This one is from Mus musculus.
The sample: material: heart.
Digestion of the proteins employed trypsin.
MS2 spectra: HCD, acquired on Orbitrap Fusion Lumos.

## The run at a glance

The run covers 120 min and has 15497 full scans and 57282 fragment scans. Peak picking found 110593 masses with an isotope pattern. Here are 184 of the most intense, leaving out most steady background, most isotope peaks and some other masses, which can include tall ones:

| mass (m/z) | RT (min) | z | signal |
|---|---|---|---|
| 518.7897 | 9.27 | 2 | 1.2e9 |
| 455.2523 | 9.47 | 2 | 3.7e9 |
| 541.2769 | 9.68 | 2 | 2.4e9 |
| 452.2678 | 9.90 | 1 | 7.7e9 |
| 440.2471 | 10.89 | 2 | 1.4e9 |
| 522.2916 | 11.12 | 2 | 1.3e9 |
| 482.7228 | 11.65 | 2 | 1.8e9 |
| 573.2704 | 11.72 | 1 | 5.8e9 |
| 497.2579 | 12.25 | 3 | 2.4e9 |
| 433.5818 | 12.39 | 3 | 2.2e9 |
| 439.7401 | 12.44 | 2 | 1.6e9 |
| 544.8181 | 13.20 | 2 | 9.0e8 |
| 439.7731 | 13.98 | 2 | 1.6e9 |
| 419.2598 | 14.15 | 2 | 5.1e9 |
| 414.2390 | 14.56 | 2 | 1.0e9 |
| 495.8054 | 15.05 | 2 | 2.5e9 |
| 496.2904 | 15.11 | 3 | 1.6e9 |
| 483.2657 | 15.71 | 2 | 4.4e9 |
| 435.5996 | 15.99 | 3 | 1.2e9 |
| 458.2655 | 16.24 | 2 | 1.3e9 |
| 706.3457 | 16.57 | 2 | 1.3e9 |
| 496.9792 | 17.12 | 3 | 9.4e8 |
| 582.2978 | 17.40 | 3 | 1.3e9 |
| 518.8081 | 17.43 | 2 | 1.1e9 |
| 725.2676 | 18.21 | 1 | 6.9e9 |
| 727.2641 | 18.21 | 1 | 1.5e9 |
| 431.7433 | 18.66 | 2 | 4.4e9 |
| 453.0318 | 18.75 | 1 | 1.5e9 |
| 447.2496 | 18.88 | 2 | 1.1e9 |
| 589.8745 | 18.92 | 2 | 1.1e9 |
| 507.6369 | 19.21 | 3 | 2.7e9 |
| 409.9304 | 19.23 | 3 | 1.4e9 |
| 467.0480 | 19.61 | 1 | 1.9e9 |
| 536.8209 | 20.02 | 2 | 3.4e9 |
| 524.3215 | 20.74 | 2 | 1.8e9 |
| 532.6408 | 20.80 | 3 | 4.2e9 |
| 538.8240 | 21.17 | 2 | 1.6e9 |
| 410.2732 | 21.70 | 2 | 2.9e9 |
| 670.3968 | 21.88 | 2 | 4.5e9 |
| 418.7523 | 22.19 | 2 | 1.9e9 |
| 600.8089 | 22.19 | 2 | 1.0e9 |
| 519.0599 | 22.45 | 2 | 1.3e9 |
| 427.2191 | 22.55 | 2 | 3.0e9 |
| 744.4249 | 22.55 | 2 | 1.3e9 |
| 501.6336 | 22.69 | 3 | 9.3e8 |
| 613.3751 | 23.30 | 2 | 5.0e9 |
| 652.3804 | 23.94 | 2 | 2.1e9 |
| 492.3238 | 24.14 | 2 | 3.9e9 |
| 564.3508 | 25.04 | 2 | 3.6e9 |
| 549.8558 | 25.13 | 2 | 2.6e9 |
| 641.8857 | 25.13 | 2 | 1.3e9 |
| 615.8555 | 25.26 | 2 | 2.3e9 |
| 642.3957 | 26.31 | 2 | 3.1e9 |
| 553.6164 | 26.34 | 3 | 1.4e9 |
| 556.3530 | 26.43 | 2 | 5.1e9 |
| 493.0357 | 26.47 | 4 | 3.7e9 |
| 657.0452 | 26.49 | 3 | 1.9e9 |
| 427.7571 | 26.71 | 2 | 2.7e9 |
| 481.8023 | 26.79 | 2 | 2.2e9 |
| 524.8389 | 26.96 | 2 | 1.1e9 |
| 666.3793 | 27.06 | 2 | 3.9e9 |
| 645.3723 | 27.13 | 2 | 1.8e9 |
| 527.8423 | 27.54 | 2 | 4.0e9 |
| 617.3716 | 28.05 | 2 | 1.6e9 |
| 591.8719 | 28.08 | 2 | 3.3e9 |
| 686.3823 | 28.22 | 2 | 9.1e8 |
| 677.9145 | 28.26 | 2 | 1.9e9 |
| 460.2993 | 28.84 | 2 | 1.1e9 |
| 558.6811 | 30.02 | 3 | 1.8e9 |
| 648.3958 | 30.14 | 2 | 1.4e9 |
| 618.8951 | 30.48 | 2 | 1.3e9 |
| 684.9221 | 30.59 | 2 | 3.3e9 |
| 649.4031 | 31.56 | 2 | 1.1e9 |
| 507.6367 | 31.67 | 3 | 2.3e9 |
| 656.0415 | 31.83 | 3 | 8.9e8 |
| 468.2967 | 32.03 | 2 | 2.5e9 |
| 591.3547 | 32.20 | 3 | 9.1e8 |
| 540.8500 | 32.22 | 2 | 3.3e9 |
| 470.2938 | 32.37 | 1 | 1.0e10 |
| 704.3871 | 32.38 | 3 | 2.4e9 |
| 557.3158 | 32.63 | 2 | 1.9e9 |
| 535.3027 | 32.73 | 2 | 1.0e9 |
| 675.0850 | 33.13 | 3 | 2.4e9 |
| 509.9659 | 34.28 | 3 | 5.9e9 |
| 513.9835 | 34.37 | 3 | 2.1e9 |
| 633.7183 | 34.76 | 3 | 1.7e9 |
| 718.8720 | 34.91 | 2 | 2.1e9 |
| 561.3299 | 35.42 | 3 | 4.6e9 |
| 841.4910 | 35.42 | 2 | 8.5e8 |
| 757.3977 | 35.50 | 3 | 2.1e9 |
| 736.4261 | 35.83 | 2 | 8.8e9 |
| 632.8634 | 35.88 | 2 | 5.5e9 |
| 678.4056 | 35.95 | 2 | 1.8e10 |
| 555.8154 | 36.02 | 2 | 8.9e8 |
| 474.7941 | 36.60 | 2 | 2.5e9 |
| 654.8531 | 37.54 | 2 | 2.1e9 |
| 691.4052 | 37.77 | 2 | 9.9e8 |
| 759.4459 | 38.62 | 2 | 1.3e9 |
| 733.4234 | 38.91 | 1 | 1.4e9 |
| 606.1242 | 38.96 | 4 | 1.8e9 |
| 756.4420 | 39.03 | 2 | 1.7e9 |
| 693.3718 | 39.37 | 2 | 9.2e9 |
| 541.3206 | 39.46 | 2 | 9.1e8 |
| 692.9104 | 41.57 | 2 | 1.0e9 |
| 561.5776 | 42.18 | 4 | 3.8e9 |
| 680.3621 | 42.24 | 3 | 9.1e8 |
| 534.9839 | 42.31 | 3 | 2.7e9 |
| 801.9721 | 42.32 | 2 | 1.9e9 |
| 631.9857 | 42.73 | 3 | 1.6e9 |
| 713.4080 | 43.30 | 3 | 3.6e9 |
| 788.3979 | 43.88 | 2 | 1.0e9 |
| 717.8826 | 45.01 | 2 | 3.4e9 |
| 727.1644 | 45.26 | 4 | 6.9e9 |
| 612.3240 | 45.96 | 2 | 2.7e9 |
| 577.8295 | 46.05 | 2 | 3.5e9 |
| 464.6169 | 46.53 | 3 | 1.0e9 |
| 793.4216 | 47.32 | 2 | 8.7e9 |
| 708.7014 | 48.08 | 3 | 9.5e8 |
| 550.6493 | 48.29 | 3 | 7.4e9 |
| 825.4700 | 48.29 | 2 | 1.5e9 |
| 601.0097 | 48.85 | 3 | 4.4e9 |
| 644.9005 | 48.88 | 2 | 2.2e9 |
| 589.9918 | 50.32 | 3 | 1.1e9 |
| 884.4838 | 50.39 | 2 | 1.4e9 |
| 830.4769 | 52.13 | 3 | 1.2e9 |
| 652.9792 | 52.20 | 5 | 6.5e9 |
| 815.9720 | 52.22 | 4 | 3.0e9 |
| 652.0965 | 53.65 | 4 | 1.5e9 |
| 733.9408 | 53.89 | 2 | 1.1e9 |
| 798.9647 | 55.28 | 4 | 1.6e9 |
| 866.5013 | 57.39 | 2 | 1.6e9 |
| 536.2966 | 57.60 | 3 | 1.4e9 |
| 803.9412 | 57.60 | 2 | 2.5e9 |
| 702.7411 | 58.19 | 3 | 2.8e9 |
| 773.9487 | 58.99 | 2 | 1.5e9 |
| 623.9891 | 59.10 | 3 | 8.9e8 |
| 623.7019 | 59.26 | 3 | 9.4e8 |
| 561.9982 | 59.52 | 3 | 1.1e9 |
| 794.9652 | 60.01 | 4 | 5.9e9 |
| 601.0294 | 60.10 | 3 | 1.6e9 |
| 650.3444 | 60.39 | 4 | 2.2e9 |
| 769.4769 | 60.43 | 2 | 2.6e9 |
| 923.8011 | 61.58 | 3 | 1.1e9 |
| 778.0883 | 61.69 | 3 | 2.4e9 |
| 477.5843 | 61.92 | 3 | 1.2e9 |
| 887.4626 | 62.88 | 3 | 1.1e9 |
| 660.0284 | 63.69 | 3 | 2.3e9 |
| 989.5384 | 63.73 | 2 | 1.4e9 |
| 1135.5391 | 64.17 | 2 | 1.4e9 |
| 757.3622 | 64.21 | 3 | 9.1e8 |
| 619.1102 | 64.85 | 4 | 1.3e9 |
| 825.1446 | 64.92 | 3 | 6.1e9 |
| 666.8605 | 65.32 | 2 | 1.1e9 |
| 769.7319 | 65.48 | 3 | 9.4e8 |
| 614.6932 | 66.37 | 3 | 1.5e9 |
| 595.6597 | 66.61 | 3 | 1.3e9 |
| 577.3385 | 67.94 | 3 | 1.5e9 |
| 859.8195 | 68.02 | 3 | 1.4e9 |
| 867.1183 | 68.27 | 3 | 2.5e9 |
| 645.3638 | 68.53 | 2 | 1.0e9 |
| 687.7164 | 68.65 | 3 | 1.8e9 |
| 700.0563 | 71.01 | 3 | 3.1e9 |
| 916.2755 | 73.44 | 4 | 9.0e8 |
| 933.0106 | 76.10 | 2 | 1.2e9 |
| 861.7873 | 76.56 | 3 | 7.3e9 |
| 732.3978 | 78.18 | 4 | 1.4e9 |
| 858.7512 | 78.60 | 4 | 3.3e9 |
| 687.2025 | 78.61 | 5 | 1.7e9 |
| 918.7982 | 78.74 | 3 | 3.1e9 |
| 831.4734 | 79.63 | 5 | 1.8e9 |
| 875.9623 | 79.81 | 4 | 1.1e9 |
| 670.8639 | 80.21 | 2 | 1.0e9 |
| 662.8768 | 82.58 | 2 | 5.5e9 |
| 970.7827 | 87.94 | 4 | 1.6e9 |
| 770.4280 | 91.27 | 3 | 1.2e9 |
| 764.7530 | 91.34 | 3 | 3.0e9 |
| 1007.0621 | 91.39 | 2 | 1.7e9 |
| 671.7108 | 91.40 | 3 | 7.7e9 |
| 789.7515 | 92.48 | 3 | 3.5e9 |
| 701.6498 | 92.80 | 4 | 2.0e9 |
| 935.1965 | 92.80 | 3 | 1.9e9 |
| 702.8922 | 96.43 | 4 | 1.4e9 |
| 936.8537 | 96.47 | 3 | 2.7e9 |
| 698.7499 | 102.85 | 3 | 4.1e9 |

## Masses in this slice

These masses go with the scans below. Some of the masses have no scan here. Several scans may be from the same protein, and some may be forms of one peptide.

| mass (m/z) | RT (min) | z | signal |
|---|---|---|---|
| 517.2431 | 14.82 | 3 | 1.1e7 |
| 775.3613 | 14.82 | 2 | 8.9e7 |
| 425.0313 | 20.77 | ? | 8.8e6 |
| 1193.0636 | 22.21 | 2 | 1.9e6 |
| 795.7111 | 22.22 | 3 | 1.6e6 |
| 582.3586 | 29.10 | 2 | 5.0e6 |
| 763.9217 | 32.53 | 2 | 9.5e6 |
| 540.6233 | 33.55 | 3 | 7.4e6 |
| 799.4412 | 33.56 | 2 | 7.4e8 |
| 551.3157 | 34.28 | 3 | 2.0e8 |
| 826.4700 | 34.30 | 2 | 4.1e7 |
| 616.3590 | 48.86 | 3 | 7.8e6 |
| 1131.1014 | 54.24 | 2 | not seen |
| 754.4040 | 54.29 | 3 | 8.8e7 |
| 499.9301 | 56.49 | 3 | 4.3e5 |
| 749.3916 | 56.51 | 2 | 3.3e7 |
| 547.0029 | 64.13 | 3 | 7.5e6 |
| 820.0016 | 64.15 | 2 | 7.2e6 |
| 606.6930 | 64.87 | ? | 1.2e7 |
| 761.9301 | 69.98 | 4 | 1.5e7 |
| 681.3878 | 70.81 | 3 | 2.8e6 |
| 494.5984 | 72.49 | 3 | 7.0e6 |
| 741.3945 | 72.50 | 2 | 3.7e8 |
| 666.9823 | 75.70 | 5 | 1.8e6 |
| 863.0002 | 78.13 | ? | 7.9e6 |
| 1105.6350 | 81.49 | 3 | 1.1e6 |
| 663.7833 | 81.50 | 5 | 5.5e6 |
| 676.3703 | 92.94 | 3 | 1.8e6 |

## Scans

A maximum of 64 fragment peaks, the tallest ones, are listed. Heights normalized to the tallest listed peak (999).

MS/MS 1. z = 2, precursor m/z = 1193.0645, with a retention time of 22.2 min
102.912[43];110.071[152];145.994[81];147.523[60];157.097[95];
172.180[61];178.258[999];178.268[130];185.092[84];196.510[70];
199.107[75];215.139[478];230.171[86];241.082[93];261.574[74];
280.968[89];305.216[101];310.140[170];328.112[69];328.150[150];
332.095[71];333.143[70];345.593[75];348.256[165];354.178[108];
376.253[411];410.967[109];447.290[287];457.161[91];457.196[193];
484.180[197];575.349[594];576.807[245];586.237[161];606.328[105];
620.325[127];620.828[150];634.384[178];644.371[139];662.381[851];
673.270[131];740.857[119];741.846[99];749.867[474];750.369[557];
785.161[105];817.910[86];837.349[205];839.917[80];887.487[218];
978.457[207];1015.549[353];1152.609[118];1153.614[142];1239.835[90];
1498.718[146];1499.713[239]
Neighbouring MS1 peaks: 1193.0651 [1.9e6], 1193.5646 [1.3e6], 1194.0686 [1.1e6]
Fragment ions: [(215.139, "y(2) +PV"), (376.253, "b(1) +(+304.21)-A"), (447.290, "b(2) +A"), (575.349, "b(3) +Q"), (662.381, "b(4) +S"), (887.487, "b(6) +PQ"), (1015.549, "b(7) +Q"), (1152.609, "b(8) +H"), (1498.718, "b(12)"), (749.867, "b(12)++"), (644.371, "b(4)-H2O"), (740.857, "b(12)-H2O++"), (839.917, "b(14)-H2O++"), (348.256, "a(1)"), (634.384, "a(4)"), (157.097, "int SP-CO"), (185.092, "int SP"), (199.107, "int PT"), (310.140, "int PTE-H2O"), (328.150, "int PTE"), (354.178, "int PQQ"), (457.196, "int PTEE"), (586.237, "int PTEEE"), (673.270, "int PTEEES"), (110.071, "immonium H"), (305.216, "tag ion"), (750.369, "b(12)++ isotope"), (1153.614, "b(8) isotope"), (1499.713, "b(12) isotope")]
Rank 1: (+304.21)-AAQSPQQHSSGDPTEEESPV, probability 0.90

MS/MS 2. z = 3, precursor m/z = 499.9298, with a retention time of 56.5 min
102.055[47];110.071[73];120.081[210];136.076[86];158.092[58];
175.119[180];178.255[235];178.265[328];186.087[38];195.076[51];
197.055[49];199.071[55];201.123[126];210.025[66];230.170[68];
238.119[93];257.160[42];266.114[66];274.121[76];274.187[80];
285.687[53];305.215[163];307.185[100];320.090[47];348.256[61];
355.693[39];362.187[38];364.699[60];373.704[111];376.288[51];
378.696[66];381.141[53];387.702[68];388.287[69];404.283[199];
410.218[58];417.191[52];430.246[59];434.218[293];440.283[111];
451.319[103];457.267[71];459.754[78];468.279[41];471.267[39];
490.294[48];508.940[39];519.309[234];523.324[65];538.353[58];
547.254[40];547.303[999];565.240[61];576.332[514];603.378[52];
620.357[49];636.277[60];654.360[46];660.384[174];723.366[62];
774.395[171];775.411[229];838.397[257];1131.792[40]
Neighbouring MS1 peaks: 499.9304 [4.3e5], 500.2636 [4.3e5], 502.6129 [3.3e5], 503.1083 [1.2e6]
Fragment ions: [(175.119, "y(1) +R"), (274.187, "y(2) +V"), (434.218, "y(3) +C(+57.02)"), (547.303, "y(4) +L"), (660.384, "y(5) +I"), (775.411, "y(6) +D"), (404.283, "b(1) +(+304.21)-V"), (519.309, "b(2) +D"), (576.332, "b(3) +G"), (723.366, "b(4) +M(+15.99)"), (838.397, "b(5) +D"), (158.092, "y(1)-NH3"), (257.160, "y(2)-NH3"), (417.191, "y(3)-NH3"), (774.395, "b(5)-CH4SO"), (376.288, "a(1)"), (274.121, "int LC(+57.02)"), (320.090, "int DGM(+15.99)"), (305.215, "tag ion")]
Rank 1: (+304.21)-VDGM(+15.99)DILC(+57.02)VR, probability 0.99

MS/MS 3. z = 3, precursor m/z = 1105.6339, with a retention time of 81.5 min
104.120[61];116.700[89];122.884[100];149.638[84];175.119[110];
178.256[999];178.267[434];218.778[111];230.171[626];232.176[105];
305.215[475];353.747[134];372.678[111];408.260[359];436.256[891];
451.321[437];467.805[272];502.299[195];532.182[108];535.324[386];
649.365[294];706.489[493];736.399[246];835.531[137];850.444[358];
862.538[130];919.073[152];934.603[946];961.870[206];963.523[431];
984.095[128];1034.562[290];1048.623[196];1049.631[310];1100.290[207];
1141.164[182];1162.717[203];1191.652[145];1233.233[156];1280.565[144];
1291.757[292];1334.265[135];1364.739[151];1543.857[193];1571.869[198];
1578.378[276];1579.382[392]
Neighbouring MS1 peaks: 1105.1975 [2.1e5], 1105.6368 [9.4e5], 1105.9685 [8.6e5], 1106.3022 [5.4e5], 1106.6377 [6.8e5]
Fragment ions: [(451.321, "y(1) +K(+304.21)"), (706.489, "y(3) +VR"), (353.747, "y(3)++"), (835.531, "y(4) +E"), (934.603, "y(5) +V"), (467.805, "y(5)++"), (1049.631, "y(6) +D"), (1162.717, "y(7) +I"), (1291.757, "y(8) +E"), (862.538, "y(9)++ +K(+304.21)"), (919.073, "y(10)++ +L"), (1141.164, "y(14)++"), (1233.233, "y(16)++ +LA"), (436.256, "b(1) +(+304.21)-M"), (535.324, "b(2) +V"), (649.365, "b(3) +N"), (736.399, "b(4) +S"), (850.444, "b(5) +N"), (963.523, "b(6) +L"), (1034.562, "b(7) +A"), (408.260, "a(1)"), (305.215, "tag ion")]
Rank 1: (+304.21)-MVNSNLASVEELK(+304.21)EIDVEVRK(+304.21), probability 0.99

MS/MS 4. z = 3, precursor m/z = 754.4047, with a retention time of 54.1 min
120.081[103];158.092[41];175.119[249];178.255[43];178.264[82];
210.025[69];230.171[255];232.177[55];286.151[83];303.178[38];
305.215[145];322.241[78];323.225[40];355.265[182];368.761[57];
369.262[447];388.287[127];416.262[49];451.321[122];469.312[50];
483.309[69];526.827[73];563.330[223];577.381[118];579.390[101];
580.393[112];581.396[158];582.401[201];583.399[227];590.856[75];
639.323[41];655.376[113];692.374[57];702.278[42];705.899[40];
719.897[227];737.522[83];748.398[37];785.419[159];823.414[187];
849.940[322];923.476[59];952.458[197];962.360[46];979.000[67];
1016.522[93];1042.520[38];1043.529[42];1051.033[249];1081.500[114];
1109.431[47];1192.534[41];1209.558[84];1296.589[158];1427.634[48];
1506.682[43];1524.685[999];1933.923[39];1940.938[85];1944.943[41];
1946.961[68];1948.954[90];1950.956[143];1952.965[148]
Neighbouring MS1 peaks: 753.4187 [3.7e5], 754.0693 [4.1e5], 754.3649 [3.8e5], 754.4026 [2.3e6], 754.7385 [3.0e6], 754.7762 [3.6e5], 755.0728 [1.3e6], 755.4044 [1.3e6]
Fragment ions: [(175.119, "y(1) +R"), (303.178, "y(2) +Q"), (416.262, "y(3) +I"), (563.330, "y(4) +F"), (692.374, "y(5) +E"), (823.414, "y(6) +M"), (952.458, "y(7) +E"), (1081.500, "y(8) +E"), (1209.558, "y(9) +Q"), (1296.589, "y(10) +S"), (1427.634, "y(11) +M"), (1524.685, "y(12) +P"), (737.522, "b(1) +(+304.21)-K(+304.21)"), (369.262, "b(1)++"), (483.309, "b(3)++ +PM"), (526.827, "b(4)++ +S"), (590.856, "b(5)++ +Q"), (655.376, "b(6)++ +E"), (719.897, "b(7)++ +E"), (785.419, "b(8)++ +M"), (849.940, "b(9)++ +E"), (923.476, "b(10)++ +F"), (158.092, "y(1)-NH3"), (286.151, "y(2)-NH3"), (1192.534, "y(9)-NH3"), (1506.682, "y(12)-H2O"), (748.398, "precursor-H2O+++"), (702.278, "int PMSQEE"), (120.081, "immonium F"), (305.215, "tag ion")]
Rank 1: (+304.21)-K(+304.21)PMSQEEMEFIQR, probability 0.99

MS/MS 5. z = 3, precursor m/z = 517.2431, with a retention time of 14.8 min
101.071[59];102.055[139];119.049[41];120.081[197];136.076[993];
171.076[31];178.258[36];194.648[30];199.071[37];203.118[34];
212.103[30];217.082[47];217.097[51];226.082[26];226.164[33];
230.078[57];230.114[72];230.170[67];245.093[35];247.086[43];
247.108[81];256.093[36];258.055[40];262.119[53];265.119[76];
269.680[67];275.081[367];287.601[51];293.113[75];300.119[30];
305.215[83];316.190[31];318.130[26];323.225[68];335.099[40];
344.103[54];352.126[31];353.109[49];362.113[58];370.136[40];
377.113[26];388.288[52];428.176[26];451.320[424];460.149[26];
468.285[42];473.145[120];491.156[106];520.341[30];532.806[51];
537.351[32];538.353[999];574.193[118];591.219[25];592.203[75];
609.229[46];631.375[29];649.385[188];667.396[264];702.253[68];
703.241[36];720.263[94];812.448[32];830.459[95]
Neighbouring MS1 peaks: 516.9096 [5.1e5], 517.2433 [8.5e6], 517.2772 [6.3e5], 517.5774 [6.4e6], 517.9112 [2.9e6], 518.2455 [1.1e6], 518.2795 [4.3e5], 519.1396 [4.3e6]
Fragment ions: [(451.320, "y(1) +K(+304.21)"), (226.164, "y(1)++"), (538.353, "y(2) +S"), (269.680, "y(2)++"), (667.396, "y(3) +E"), (830.459, "y(4) +Y"), (275.081, "b(2) +NC(+57.02)"), (362.113, "b(3) +S"), (491.156, "b(4) +E"), (592.203, "b(5) +T"), (720.263, "b(6) +Q"), (520.341, "y(2)-H2O"), (649.385, "y(3)-H2O"), (812.448, "y(4)-H2O"), (258.055, "b(2)-NH3"), (344.103, "b(3)-H2O"), (473.145, "b(4)-H2O"), (574.193, "b(5)-H2O"), (702.253, "b(6)-H2O"), (703.241, "b(6)-NH3"), (247.086, "a(2)"), (199.071, "int SE-H2O"), (212.103, "int TQ-H2O"), (217.082, "int SE"), (230.114, "int TQ"), (265.119, "int YE-CO"), (293.113, "int YE"), (300.119, "int SET-H2O"), (318.130, "int SET"), (377.113, "int C(+57.02)SE"), (101.071, "immonium Q"), (102.055, "immonium E"), (136.076, "immonium Y"), (305.215, "tag ion")]
Rank 1: NC(+57.02)SETQYESK(+304.21), probability 0.99

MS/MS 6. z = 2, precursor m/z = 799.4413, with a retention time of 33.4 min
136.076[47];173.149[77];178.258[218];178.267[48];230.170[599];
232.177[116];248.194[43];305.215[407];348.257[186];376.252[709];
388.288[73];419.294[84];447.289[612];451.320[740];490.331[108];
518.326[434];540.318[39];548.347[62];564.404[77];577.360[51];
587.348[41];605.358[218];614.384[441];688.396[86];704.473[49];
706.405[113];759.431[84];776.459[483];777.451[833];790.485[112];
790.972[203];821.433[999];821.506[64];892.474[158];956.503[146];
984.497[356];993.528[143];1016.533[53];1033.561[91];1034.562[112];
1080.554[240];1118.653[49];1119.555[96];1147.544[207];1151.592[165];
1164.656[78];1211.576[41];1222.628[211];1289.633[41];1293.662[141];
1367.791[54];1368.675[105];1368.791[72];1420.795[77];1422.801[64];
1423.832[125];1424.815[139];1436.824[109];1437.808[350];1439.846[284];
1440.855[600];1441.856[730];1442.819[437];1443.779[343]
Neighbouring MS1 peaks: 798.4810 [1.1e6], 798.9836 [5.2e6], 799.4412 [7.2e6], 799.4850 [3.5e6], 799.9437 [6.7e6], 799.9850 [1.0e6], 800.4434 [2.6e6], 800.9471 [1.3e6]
Fragment ions: [(451.320, "y(1) +K(+304.21)"), (614.384, "y(2) +Y"), (777.451, "y(3) +Y"), (892.474, "y(4) +D"), (993.528, "y(5) +T"), (1080.554, "y(6) +S"), (1151.592, "y(7) +A"), (1222.628, "y(8) +A"), (376.252, "b(1) +(+304.21)-A"), (447.289, "b(2) +A"), (518.326, "b(3) +A"), (605.358, "b(4) +S"), (706.405, "b(5) +T"), (821.433, "b(6) +D"), (984.497, "b(7) +Y"), (759.431, "y(3)-H2O"), (587.348, "b(4)-H2O"), (688.396, "b(5)-H2O"), (348.257, "a(1)"), (419.294, "a(2)"), (490.331, "a(3)"), (577.360, "a(4)"), (956.503, "a(7)"), (136.076, "immonium Y"), (305.215, "tag ion")]
Rank 1: (+304.21)-AAASTDYYK(+304.21), probability 0.99

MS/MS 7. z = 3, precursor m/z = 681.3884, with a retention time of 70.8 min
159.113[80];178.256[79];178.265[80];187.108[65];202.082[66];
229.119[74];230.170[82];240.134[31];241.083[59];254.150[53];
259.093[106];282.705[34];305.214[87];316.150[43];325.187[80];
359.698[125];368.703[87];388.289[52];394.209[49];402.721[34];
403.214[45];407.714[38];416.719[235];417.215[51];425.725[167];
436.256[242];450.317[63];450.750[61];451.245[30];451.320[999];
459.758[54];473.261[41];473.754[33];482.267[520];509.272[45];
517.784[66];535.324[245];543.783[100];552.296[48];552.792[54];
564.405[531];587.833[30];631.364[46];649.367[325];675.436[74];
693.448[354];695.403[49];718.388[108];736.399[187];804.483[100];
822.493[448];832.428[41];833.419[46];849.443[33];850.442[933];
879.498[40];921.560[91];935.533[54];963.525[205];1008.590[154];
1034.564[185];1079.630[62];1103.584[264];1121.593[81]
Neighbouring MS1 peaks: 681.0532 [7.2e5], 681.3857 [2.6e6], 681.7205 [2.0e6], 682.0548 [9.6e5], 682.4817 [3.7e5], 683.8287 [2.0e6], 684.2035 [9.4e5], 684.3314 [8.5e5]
Compared with scan 3, the neutral mass is about 1272.74 Da lighter. Shared peaks include scan 3's b(1), b(2), b(3), b(4), b(5), b(6), b(7) and y(1). Shifted by that mass, divided by the ion's charge: scan 3's y(10)++ to 282.705 (y(2)++ here).
Fragment ions: [(451.320, "y(1) +K(+304.21)"), (564.405, "y(2) +L"), (282.705, "y(2)++"), (693.448, "y(3) +E"), (822.493, "y(4) +E"), (921.560, "y(5) +V"), (1008.590, "y(6) +S"), (1079.630, "y(7) +A"), (436.256, "b(1) +(+304.21)-M"), (535.324, "b(2) +V"), (649.367, "b(3) +N"), (736.399, "b(4) +S"), (850.442, "b(5) +N"), (963.525, "b(6) +L"), (1034.564, "b(7) +A"), (1121.593, "b(8) +S"), (675.436, "y(3)-H2O"), (804.483, "y(4)-H2O"), (718.388, "b(4)-H2O"), (832.428, "b(5)-H2O"), (833.419, "b(5)-NH3"), (1103.584, "b(8)-H2O"), (935.533, "a(6)"), (159.113, "int SV-CO"), (187.108, "int SV"), (202.082, "int NS"), (229.119, "int VE"), (241.083, "int EE-H2O"), (259.093, "int EE"), (316.150, "int SVE"), (305.214, "tag ion")]
Rank 1: (+304.21)-MVNSNLASVEELK(+304.21), probability 0.99

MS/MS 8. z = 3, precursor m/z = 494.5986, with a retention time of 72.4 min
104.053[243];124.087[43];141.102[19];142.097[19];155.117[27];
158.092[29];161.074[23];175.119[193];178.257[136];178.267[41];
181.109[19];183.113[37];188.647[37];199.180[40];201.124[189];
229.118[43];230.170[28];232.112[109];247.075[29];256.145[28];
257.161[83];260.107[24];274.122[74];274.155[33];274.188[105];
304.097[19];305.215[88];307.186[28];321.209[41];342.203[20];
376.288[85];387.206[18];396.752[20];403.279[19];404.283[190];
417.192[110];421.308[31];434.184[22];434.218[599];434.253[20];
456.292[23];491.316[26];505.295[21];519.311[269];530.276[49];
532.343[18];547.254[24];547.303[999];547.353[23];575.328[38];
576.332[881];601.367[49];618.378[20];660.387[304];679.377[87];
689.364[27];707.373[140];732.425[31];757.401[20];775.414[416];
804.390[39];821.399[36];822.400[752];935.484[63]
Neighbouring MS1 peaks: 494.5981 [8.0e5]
Relative to scan 2, the neutral mass is about 15.99 Da lighter. The peaks in common include that scan's b(2), b(3), y(1), y(2), y(3), y(4), y(5) and y(6). Shifted by that mass: that scan's b(4) to 707.373, b(5) to 822.400.
Fragment ions: [(175.119, "y(1) +R"), (274.188, "y(2) +V"), (434.218, "y(3) +C(+57.02)"), (547.303, "y(4) +L"), (274.155, "y(4)++"), (660.387, "y(5) +I"), (775.414, "y(6) +D"), (404.283, "b(1) +(+304.21)-V"), (519.311, "b(2) +D"), (576.332, "b(3) +G"), (707.373, "b(4) +M"), (822.400, "b(5) +D"), (935.484, "b(6) +I"), (158.092, "y(1)-NH3"), (257.161, "y(2)-NH3"), (417.192, "y(3)-NH3"), (530.276, "y(4)-NH3"), (757.401, "y(6)-H2O"), (689.364, "b(4)-H2O"), (804.390, "b(5)-H2O"), (376.288, "a(1)"), (491.316, "a(2)"), (679.377, "a(4)"), (201.124, "int DI-CO"), (229.118, "int DI"), (232.112, "int C(+57.02)V-CO"), (247.075, "int MD"), (260.107, "int C(+57.02)V"), (274.122, "int LC(+57.02)"), (304.097, "int DGM"), (342.203, "int DIL"), (387.206, "int ILC(+57.02)"), (104.053, "immonium M"), (305.215, "tag ion")]
Rank 1: (+304.21)-VDGMDILC(+57.02)VR, probability 0.99

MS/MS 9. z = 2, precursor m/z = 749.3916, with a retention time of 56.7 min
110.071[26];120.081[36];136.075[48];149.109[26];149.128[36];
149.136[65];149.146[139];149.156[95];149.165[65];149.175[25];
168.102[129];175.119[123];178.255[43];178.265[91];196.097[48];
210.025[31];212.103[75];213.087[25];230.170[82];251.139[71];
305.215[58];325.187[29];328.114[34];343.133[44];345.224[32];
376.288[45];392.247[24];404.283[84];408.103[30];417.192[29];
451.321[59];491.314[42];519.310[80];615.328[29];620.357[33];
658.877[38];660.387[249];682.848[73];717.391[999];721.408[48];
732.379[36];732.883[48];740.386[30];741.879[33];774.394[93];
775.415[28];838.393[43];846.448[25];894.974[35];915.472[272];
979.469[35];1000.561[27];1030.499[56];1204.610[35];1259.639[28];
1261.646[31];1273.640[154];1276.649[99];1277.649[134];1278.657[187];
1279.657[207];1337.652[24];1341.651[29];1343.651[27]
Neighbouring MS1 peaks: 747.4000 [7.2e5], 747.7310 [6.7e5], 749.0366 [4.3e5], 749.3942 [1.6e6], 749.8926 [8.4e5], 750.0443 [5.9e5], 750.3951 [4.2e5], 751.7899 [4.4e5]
Same neutral mass as scan 2, at another charge and at about the same time. Recurring here: scan 2's b(1), b(2), b(5), y(1), y(5) and y(6).
Fragment ions: [(175.119, "y(1) +R"), (660.387, "y(5)"), (775.415, "y(6) +D"), (979.469, "y(8) +GM(+15.99)"), (404.283, "b(1) +(+304.21)-V"), (519.310, "b(2) +D"), (838.393, "b(5) +GM(+15.99)D"), (417.192, "y(3)-NH3"), (915.472, "y(8)-CH4SO"), (1030.499, "y(9)-CH4SO"), (774.394, "b(5)-CH4SO"), (1000.561, "b(7)-CH4SO"), (376.288, "a(1)"), (491.314, "a(2)"), (717.391, "precursor-CH4SO++"), (740.386, "precursor-H2O++"), (305.215, "tag ion")]
Rank 1: (+304.21)-VDGM(+15.99)DILC(+57.02)VR, probability 0.99

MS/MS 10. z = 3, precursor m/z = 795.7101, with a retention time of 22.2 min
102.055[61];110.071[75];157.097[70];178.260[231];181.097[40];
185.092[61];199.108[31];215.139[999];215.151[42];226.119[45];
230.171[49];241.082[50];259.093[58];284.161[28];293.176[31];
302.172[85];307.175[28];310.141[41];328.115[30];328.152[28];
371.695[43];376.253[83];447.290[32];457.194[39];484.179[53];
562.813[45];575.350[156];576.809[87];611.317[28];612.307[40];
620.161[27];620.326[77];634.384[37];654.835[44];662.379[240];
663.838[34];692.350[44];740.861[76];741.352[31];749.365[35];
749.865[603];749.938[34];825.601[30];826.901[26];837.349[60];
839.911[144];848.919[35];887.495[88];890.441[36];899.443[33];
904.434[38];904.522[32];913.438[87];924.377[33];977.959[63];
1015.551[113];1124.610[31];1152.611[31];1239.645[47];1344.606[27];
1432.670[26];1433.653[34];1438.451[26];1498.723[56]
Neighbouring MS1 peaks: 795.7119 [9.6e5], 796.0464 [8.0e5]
The same neutral mass as scan 1, at another charge and at about the same time. Recurring here: scan 1's b(3), b(4), b(6), b(7), b(8), b(12), b(12)++ and y(2).
Fragment ions: [(215.139, "y(2) +PV"), (302.172, "y(3) +S"), (376.253, "b(1) +(+304.21)-A"), (447.290, "b(2) +A"), (575.350, "b(3) +Q"), (662.379, "b(4) +S"), (887.495, "b(6) +PQ"), (1015.551, "b(7) +Q"), (1152.611, "b(8) +H"), (576.809, "b(8)++"), (1239.645, "b(9) +S"), (620.326, "b(9)++"), (663.838, "b(10)++ +S"), (692.350, "b(11)++ +G"), (1498.723, "b(12) +D"), (749.865, "b(12)++"), (848.919, "b(14)++ +PT"), (913.438, "b(15)++ +E"), (977.959, "b(16)++ +E"), (284.161, "y(3)-H2O"), (611.317, "b(9)-H2O++"), (654.835, "b(10)-H2O++"), (740.861, "b(12)-H2O++"), (741.352, "b(12)-NH3++"), (839.911, "b(14)-H2O++"), (904.434, "b(15)-H2O++"), (634.384, "a(4)"), (1124.610, "a(8)"), (157.097, "int SP-CO"), (181.097, "int PT-H2O"), (185.092, "int SP"), (199.108, "int PT"), (226.119, "int PQ"), (241.082, "int EE-H2O"), (259.093, "int EE"), (310.141, "int PTE-H2O"), (328.152, "int PTE"), (457.194, "int PTEE"), (102.055, "immonium E"), (110.071, "immonium H")]
Rank 1: (+304.21)-AAQSPQQHSSGDPTEEESPV, probability 0.99

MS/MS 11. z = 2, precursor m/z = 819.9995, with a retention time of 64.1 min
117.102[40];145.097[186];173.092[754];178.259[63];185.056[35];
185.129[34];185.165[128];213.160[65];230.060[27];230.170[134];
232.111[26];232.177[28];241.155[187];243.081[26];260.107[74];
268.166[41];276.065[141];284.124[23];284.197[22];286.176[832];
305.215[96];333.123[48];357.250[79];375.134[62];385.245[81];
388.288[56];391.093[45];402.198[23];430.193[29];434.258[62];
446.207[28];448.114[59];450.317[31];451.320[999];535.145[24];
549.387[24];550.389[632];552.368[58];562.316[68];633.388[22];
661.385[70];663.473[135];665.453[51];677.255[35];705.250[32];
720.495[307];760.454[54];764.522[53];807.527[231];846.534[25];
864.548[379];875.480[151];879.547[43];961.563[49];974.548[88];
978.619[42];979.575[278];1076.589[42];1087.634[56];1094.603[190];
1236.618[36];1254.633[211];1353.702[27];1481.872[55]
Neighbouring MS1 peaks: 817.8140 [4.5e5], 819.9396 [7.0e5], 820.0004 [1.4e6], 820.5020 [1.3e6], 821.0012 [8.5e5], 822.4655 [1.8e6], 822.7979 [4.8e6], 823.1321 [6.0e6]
Fragment ions: [(451.320, "y(1) +K(+304.21)"), (552.368, "y(2) +T"), (665.453, "y(3) +L"), (764.522, "y(4) +V"), (879.547, "y(5) +D"), (978.619, "y(6) +V"), (434.258, "b(1) +(+304.21)-E"), (562.316, "b(2) +Q"), (661.385, "b(3) +V"), (760.454, "b(4) +V"), (875.480, "b(5) +D"), (974.548, "b(6) +V"), (1087.634, "b(7) +L"), (633.388, "a(3)"), (305.215, "tag ion")]
Rank 1: (+304.21)-EQVVDVLTK(+304.21), probability 0.99

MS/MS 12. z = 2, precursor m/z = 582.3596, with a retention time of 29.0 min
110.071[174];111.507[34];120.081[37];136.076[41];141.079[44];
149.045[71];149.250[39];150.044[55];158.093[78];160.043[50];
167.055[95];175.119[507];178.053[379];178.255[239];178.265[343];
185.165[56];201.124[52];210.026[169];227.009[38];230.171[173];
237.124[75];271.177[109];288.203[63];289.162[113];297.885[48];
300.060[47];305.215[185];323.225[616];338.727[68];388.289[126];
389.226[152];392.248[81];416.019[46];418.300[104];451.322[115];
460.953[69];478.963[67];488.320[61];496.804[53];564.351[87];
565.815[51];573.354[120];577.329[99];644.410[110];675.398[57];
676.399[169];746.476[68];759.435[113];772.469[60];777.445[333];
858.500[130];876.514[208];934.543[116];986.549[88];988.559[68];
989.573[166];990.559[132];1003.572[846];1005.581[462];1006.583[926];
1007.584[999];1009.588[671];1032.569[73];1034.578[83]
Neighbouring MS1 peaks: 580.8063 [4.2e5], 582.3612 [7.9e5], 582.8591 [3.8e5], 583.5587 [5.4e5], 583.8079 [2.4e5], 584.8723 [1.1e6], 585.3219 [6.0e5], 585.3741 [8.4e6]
Fragment ions: [(175.119, "y(1) +R"), (288.203, "y(2) +L"), (488.320, "y(4) +TV"), (644.410, "y(6) +GV"), (772.469, "y(7) +Q"), (392.248, "b(1) +(+304.21)-S"), (577.329, "b(3) +QG"), (676.399, "b(4) +V"), (777.445, "b(5) +T"), (876.514, "b(6) +V"), (158.093, "y(1)-NH3"), (271.177, "y(2)-NH3"), (759.435, "b(5)-H2O"), (858.500, "b(6)-H2O"), (573.354, "precursor-H2O++"), (305.215, "tag ion")]
Rank 1: (+304.21)-SQGVTVLR, probability 0.99

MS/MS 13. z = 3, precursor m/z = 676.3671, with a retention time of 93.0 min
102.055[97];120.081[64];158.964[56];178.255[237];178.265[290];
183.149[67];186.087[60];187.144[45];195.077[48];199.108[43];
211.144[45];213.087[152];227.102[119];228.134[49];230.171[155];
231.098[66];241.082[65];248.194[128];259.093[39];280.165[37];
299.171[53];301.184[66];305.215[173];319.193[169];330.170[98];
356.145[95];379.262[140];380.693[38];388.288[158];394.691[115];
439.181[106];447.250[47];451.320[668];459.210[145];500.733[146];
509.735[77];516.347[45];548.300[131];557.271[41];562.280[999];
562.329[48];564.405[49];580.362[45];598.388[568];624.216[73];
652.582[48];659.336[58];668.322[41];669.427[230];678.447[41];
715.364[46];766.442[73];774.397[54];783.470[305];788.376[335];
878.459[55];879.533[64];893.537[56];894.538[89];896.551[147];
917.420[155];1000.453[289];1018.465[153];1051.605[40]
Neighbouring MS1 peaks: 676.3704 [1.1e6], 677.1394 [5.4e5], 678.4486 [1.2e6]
Fragment ions: none
Rank 1: unassigned

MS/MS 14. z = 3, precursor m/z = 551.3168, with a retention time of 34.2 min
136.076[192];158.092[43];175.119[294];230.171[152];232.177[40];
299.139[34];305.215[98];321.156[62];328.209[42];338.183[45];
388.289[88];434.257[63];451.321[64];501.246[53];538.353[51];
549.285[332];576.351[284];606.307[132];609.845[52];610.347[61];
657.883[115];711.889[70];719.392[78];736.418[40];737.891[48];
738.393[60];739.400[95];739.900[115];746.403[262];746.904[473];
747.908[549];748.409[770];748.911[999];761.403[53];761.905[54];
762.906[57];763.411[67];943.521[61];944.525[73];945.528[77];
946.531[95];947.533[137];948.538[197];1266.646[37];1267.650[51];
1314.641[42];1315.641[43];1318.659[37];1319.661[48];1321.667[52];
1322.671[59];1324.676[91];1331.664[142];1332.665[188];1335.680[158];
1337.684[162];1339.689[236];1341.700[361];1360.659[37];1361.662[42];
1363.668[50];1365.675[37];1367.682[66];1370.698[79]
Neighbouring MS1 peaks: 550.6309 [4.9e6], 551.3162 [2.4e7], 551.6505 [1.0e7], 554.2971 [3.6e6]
Fragment ions: [(175.119, "y(1) +R"), (338.183, "y(2) +Y"), (501.246, "y(3) +Y"), (609.845, "y(7)++"), (434.257, "b(1) +(+304.21)-E"), (549.285, "b(2) +D"), (606.307, "b(3) +G"), (719.392, "b(4) +L"), (576.351, "b(5)++ +K(+304.21)"), (657.883, "b(6)++ +Y"), (158.092, "y(1)-NH3"), (321.156, "y(2)-NH3"), (136.076, "immonium Y"), (305.215, "tag ion"), (610.347, "y(7)++ isotope")]
Rank 1: (+304.21)-EDGLK(+304.21)YYR, probability 0.99

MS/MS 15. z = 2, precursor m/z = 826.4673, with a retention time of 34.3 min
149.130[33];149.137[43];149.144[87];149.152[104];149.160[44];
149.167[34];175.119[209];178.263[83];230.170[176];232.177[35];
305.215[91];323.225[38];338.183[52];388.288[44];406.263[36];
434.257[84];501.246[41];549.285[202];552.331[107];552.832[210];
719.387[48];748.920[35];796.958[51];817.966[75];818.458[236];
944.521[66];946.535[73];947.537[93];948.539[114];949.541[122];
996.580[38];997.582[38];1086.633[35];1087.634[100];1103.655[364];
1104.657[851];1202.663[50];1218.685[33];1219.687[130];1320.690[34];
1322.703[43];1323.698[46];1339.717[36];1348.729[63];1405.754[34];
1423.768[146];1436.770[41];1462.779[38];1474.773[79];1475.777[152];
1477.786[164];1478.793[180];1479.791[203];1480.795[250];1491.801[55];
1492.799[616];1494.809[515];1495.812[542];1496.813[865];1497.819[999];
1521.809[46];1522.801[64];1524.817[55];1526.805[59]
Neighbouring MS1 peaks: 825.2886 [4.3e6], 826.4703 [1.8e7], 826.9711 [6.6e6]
Same neutral mass as scan 14, in a different charge state and at about the same time. Recurring here: scan 14's b(1), b(2), b(4), y(1), y(2) and y(3).
Fragment ions: [(175.119, "y(1) +R"), (338.183, "y(2) +Y"), (501.246, "y(3) +Y"), (1103.655, "y(6) +GLK(+304.21)"), (552.331, "y(6)++"), (1218.685, "y(7) +D"), (434.257, "b(1) +(+304.21)-E"), (549.285, "b(2) +D"), (719.387, "b(4) +GL"), (1086.633, "y(6)-NH3"), (406.263, "a(1)"), (305.215, "tag ion")]
Rank 1: (+304.21)-EDGLK(+304.21)YYR, probability 0.90

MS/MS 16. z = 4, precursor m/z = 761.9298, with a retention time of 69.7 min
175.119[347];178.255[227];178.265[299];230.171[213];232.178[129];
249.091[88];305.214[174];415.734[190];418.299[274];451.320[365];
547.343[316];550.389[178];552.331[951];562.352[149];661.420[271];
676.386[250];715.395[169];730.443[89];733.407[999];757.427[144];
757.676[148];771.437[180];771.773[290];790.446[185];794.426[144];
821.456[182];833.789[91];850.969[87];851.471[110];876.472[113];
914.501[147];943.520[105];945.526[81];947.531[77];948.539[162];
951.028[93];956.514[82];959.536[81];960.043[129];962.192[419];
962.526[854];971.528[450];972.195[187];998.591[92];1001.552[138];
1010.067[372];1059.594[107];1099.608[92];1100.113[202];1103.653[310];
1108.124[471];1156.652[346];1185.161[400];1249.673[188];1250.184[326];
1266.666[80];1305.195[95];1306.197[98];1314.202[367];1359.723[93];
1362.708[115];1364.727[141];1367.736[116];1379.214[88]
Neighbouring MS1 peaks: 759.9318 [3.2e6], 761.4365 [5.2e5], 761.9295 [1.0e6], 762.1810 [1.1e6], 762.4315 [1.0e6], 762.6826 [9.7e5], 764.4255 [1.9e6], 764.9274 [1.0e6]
Compared with scan 15, the neutral mass is about 1392.77 Da heavier. Shared peaks include scan 15's y(1), y(6) and y(6)++.
Fragment ions: [(175.119, "y(1) +R"), (1103.653, "y(6)"), (552.331, "y(6)++"), (959.536, "y(13)++"), (1010.067, "y(14)++ +T"), (1059.594, "y(15)++ +V"), (1108.124, "y(16)++ +P"), (1156.652, "y(17)++ +P"), (771.437, "y(17)+++"), (1185.161, "y(18)++ +G"), (790.446, "y(18)+++"), (1249.673, "y(19)++ +E"), (1314.202, "y(20)++ +E"), (876.472, "y(20)+++"), (418.299, "b(1) +(+304.21)-L"), (547.343, "b(2) +E"), (676.386, "b(3) +E"), (733.407, "b(4) +G"), (971.528, "b(15)++"), (794.426, "y(10)-NH3++"), (850.969, "y(11)-NH3++"), (951.028, "y(13)-NH3++"), (1001.552, "y(14)-NH3++"), (1099.608, "y(16)-NH3++"), (1305.195, "y(20)-H2O++"), (715.395, "b(4)-H2O"), (962.526, "b(15)-H2O++"), (757.427, "precursor-H2O++++"), (757.676, "precursor-NH3++++"), (305.214, "tag ion"), (771.773, "y(17)+++ isotope"), (851.471, "y(11)-NH3++ isotope"), (960.043, "y(13)++ isotope"), (1100.113, "y(16)-NH3++ isotope"), (1250.184, "y(19)++ isotope")]
Rank 1: (+304.21)-LEEGPPVTTVLTREDGLK(+304.21)YYR, probability 0.99

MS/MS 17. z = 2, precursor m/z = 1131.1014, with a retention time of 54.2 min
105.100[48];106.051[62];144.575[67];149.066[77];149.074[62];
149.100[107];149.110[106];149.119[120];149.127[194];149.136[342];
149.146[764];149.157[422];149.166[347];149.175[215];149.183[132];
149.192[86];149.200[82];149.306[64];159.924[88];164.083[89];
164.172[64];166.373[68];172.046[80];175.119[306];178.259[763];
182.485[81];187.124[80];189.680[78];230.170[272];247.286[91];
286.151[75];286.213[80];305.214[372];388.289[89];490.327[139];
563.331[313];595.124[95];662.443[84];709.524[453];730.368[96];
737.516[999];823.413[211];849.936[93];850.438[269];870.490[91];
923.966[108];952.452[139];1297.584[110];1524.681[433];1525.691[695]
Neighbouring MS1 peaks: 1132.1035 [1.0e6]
The same neutral mass as scan 4, at another charge and at about the same time. The peaks in common include that scan's b(1), b(9)++, y(1), y(4), y(6), y(7) and y(12).
Fragment ions: [(175.119, "y(1) +R"), (563.331, "y(4) +FIQ"), (823.413, "y(6) +ME"), (952.452, "y(7) +E"), (1524.681, "y(12)"), (737.516, "b(1) +(+304.21)-K(+304.21)"), (849.936, "b(9)++"), (286.151, "y(2)-NH3"), (709.524, "a(1)"), (305.214, "tag ion"), (1525.691, "y(12) isotope")]
Rank 1: (+304.21)-K(+304.21)PMSQEEMEFIQR, probability 0.90

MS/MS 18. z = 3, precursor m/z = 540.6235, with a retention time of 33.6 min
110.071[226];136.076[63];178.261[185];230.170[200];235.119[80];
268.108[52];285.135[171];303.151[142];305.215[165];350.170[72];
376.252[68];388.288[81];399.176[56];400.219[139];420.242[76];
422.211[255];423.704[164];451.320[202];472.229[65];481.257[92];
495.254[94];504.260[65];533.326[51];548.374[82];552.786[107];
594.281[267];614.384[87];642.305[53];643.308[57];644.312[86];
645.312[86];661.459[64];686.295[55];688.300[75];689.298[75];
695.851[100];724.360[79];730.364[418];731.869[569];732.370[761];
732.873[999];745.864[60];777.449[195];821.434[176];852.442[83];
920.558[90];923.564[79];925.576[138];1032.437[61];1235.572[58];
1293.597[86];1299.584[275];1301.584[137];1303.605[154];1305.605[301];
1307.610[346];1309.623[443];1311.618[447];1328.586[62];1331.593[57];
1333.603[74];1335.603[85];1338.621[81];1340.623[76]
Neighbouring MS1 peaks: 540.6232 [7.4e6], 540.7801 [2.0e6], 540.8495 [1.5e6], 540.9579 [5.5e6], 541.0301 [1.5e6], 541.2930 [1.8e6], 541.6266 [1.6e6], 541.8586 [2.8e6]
Fragment ions: [(451.320, "y(1) +K(+304.21)"), (614.384, "y(2) +Y"), (777.449, "y(3) +Y"), (376.252, "b(1) +(+304.21)-A"), (136.076, "immonium Y"), (305.215, "tag ion")]
Rank 1: (+304.21)-AAASTDYYK(+304.21), carrying a sodium ion in place of a proton (+21.982 Da) at an undetermined site, probability 0.40

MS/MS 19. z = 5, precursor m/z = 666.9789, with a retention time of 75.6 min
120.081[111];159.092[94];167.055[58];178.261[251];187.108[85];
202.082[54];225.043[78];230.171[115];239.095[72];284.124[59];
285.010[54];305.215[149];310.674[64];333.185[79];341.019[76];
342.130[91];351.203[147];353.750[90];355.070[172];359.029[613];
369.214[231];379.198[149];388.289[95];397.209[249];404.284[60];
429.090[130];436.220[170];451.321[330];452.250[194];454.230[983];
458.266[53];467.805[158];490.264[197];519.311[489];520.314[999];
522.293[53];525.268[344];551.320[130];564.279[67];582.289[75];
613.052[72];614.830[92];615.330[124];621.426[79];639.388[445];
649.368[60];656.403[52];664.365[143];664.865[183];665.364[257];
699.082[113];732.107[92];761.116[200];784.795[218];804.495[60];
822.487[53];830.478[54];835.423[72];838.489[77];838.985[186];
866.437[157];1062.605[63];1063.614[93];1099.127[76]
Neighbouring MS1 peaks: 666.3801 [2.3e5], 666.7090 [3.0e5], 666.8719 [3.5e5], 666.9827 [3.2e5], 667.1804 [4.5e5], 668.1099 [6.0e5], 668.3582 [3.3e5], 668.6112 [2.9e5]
Relative to scan 3, this peptide measures about 15.98 Da heavier. The peaks in common include that scan's y(1), y(3)++ and y(5)++. Shifted by that mass: scan 3's b(5) to 866.437.
Fragment ions: [(451.321, "y(1) +K(+304.21)"), (353.750, "y(3)++ +VR"), (467.805, "y(5)++ +VE"), (613.052, "y(10)+++"), (699.082, "y(12)+++ +EE"), (732.107, "y(13)+++ +V"), (761.116, "y(14)+++ +S"), (784.795, "y(15)+++ +A"), (822.487, "y(16)+++ +L"), (452.250, "b(1) +(+304.21)-M(+15.99)"), (551.320, "b(2) +V"), (665.364, "b(3) +N"), (866.437, "b(5) +SN"), (305.215, "tag ion")]
Rank 1: (+304.21)-M(+15.99)VNSNLASVEELK(+304.21)EIDVEVRK(+304.21), probability 0.90

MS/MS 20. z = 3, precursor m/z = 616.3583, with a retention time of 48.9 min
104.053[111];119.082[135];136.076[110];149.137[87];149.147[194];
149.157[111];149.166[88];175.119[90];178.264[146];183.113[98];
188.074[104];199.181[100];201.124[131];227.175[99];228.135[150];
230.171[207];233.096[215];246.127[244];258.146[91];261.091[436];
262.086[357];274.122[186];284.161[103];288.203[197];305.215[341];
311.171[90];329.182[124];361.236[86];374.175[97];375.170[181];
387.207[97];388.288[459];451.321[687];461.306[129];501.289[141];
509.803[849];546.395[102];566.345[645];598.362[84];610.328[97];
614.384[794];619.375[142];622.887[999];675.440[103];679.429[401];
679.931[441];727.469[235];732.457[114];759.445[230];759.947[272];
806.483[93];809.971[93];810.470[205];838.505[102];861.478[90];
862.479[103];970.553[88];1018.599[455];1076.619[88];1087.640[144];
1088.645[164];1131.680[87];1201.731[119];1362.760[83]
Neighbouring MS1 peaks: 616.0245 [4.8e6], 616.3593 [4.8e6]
Fragment ions: [(451.321, "y(1) +K(+304.21)"), (614.384, "y(2) +Y"), (727.469, "y(3) +L"), (970.553, "y(5) +DQ"), (261.091, "b(2) +ME"), (374.175, "b(3) +L"), (806.483, "b(4) +K(+304.21)"), (838.505, "y(4)-NH3"), (233.096, "a(2)"), (619.375, "int K(+304.21)AD"), (675.440, "int ELK(+304.21)"), (732.457, "int LK(+304.21)AD"), (104.053, "immonium M"), (136.076, "immonium Y"), (305.215, "tag ion")]
Rank 1: MELK(+304.21)ADQLYK(+304.21), probability 0.99

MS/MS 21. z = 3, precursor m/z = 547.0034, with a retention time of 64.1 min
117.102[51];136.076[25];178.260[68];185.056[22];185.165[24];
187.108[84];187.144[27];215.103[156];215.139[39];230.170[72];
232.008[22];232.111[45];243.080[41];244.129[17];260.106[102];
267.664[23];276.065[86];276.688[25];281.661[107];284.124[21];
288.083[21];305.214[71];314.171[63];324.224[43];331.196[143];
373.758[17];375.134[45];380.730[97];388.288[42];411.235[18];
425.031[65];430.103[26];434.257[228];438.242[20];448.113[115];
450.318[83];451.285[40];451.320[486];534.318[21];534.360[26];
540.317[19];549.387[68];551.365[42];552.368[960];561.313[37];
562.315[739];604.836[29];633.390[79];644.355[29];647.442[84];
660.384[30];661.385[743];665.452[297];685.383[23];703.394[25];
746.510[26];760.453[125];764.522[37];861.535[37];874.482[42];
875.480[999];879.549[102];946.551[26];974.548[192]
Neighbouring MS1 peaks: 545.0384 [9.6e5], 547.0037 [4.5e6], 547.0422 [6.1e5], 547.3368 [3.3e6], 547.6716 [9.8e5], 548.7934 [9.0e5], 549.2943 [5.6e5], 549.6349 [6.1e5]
The same neutral mass as scan 11, at another charge and at about the same time. Shared peaks include scan 11's b(4), b(5), b(6), y(1), y(2), y(3), y(4) and y(5).
Fragment ions: [(451.320, "y(1) +K(+304.21)"), (552.368, "y(2) +T"), (276.688, "y(2)++"), (665.452, "y(3) +L"), (764.522, "y(4) +V"), (879.549, "y(5) +D"), (434.257, "b(1) +(+304.21)-E"), (562.315, "b(2) +Q"), (661.385, "b(3) +V"), (760.453, "b(4) +V"), (875.480, "b(5) +D"), (974.548, "b(6) +V"), (534.360, "y(2)-H2O"), (647.442, "y(3)-H2O"), (324.224, "y(3)-H2O++"), (746.510, "y(4)-H2O"), (373.758, "y(4)-H2O++"), (861.535, "y(5)-H2O"), (644.355, "b(3)-NH3"), (534.318, "a(2)"), (633.390, "a(3)"), (946.551, "a(6)"), (187.108, "int VD-CO"), (187.144, "int LT-CO"), (215.103, "int VD"), (215.139, "int LT"), (314.171, "int VVD"), (305.214, "tag ion")]
Rank 1: (+304.21)-EQVVDVLTK(+304.21), probability 0.99

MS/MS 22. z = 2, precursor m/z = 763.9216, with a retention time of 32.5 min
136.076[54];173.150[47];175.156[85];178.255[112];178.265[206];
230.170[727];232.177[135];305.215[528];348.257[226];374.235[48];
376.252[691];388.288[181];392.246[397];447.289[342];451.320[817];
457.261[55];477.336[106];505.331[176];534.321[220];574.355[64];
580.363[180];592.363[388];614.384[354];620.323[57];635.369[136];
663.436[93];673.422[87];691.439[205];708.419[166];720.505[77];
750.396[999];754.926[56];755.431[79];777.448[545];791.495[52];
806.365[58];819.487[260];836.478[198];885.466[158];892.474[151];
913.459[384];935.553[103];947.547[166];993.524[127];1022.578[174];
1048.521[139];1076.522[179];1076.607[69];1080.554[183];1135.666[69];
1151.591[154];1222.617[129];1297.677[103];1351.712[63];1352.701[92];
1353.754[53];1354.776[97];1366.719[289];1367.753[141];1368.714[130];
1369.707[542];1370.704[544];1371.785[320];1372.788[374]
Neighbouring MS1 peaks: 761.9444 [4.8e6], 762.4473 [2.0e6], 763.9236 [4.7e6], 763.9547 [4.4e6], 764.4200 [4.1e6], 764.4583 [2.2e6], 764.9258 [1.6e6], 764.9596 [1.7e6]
Against scan 6, this peptide measures about 71.04 Da lighter. Recurring here: scan 6's b(2), y(1), y(2), y(3), y(4), y(5), y(6) and y(7). Moved by the same mass: that scan's b(4) to 534.321 (b(3) here), b(5) to 635.369 (b(4) here), b(6) to 750.396 (b(5) here), b(7) to 913.459 (b(6) here).
Fragment ions: [(451.320, "y(1) +K(+304.21)"), (614.384, "y(2) +Y"), (777.448, "y(3) +Y"), (892.474, "y(4) +D"), (993.524, "y(5) +T"), (1080.554, "y(6) +S"), (1151.591, "y(7) +A"), (376.252, "b(1) +(+304.21)-A"), (447.289, "b(2) +A"), (534.321, "b(3) +S"), (635.369, "b(4) +T"), (750.396, "b(5) +D"), (913.459, "b(6) +Y"), (1076.522, "b(7) +Y"), (348.257, "a(1)"), (885.466, "a(6)"), (1048.521, "a(7)"), (136.076, "immonium Y"), (305.215, "tag ion")]
Rank 1: (+304.21)-AASTDYYK(+304.21), probability 0.99

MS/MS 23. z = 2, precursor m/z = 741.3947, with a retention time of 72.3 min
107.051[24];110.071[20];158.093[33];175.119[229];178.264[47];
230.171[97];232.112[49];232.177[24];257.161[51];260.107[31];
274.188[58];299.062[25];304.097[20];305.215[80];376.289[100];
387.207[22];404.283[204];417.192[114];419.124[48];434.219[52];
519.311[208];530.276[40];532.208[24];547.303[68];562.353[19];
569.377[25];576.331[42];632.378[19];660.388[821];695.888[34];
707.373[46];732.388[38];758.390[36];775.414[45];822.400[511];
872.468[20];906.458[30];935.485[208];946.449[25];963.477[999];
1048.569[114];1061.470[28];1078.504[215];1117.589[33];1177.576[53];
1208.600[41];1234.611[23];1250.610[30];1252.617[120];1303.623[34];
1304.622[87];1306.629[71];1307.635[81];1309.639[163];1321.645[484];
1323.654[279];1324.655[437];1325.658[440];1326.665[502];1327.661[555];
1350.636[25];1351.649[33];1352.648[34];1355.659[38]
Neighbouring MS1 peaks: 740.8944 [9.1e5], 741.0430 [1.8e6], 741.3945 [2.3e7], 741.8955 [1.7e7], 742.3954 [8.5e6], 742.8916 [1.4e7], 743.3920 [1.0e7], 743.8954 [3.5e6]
Same neutral mass as scan 8, at another charge and at about the same time. The peaks in common include scan 8's b(5), b(6), y(1), y(2), y(3), y(4), y(5) and y(6).
Fragment ions: [(175.119, "y(1) +R"), (274.188, "y(2) +V"), (434.219, "y(3) +C(+57.02)"), (547.303, "y(4) +L"), (660.388, "y(5) +I"), (775.414, "y(6) +D"), (906.458, "y(7) +M"), (963.477, "y(8) +G"), (1078.504, "y(9) +D"), (404.283, "b(1) +(+304.21)-V"), (519.311, "b(2) +D"), (576.331, "b(3) +G"), (707.373, "b(4) +M"), (822.400, "b(5) +D"), (935.485, "b(6) +I"), (1048.569, "b(7) +L"), (1208.600, "b(8) +C(+57.02)"), (158.093, "y(1)-NH3"), (257.161, "y(2)-NH3"), (417.192, "y(3)-NH3"), (530.276, "y(4)-NH3"), (758.390, "y(6)-NH3"), (946.449, "y(8)-NH3"), (1061.470, "y(9)-NH3"), (376.289, "a(1)"), (732.388, "precursor-H2O++"), (232.112, "int C(+57.02)V-CO"), (260.107, "int C(+57.02)V"), (304.097, "int DGM"), (387.207, "int ILC(+57.02)"), (419.124, "int DGMD"), (305.215, "tag ion")]
Rank 1: (+304.21)-VDGMDILC(+57.02)VR, probability 0.99

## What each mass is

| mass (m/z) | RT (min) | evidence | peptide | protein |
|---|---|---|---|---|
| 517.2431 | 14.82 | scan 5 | NC(+57.02)SETQYESK(+304.21) | Ywhag |
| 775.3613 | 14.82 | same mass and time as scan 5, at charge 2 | NC(+57.02)SETQYESK(+304.21) | Ywhag |
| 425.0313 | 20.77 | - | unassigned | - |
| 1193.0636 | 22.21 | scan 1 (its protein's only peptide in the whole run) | (+304.21)-AAQSPQQHSSGDPTEEESPV | Slc16a1 (rests on one peptide) |
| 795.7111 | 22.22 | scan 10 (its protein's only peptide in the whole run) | (+304.21)-AAQSPQQHSSGDPTEEESPV | Slc16a1 (rests on one peptide) |
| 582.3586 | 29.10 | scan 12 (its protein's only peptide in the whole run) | (+304.21)-SQGVTVLR | Amacr (rests on one peptide) |
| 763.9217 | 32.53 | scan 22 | (+304.21)-AASTDYYK(+304.21) | Pdha1 |
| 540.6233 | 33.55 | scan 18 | (+304.21)-AAASTDYYK(+304.21) with a sodium ion in place of a proton (+21.982 Da); the site is not settled (only a guess) | Pdha1, if the peptide is right |
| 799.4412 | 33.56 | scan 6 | (+304.21)-AAASTDYYK(+304.21) | Pdha1 |
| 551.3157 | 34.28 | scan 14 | (+304.21)-EDGLK(+304.21)YYR | Pdha1 |
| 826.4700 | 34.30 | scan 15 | (+304.21)-EDGLK(+304.21)YYR | Pdha1 |
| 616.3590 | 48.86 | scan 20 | MELK(+304.21)ADQLYK(+304.21) | Pdha1 (or a close relative) |
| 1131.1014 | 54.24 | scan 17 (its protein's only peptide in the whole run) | (+304.21)-K(+304.21)PMSQEEMEFIQR | Kgd4 (rests on one peptide) |
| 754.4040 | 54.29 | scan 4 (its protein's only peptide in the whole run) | (+304.21)-K(+304.21)PMSQEEMEFIQR | Kgd4 (rests on one peptide) |
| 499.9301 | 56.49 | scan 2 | (+304.21)-VDGM(+15.99)DILC(+57.02)VR | Pdha1 |
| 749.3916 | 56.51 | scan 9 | (+304.21)-VDGM(+15.99)DILC(+57.02)VR | Pdha1 |
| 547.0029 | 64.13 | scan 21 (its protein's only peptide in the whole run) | (+304.21)-EQVVDVLTK(+304.21) | Nudt12 (rests on one peptide) |
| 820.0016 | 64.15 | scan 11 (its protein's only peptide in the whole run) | (+304.21)-EQVVDVLTK(+304.21) | Nudt12 (rests on one peptide) |
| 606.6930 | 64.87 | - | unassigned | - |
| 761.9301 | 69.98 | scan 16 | (+304.21)-LEEGPPVTTVLTREDGLK(+304.21)YYR | Pdha1 |
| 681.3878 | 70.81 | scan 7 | (+304.21)-MVNSNLASVEELK(+304.21) | Pdha1 |
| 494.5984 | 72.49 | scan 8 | (+304.21)-VDGMDILC(+57.02)VR | Pdha1 |
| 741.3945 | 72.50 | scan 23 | (+304.21)-VDGMDILC(+57.02)VR | Pdha1 |
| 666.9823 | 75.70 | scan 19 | (+304.21)-M(+15.99)VNSNLASVEELK(+304.21)EIDVEVRK(+304.21) | Pdha1 |
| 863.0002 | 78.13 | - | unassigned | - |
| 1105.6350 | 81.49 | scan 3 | (+304.21)-MVNSNLASVEELK(+304.21)EIDVEVRK(+304.21) | Pdha1 |
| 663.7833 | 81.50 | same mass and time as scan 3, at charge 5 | (+304.21)-MVNSNLASVEELK(+304.21)EIDVEVRK(+304.21) | Pdha1 |
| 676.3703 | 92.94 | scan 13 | unassigned | - |

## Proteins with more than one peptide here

- Scans 2, 3, 6, 7, 8, 9, 14, 15, 16, 19, 20, 22 and 23: 8 peptides of Pyruvate dehydrogenase E1 component subunit alpha, somatic form, mitochondrial (Pdha1, P35486). These scans cover residues 46-66, 74-83, 236-244, 254-263 and 324-344 of its 390 residues. 1 of the peptides could also come from a close relative. Scan 18 may belong here too.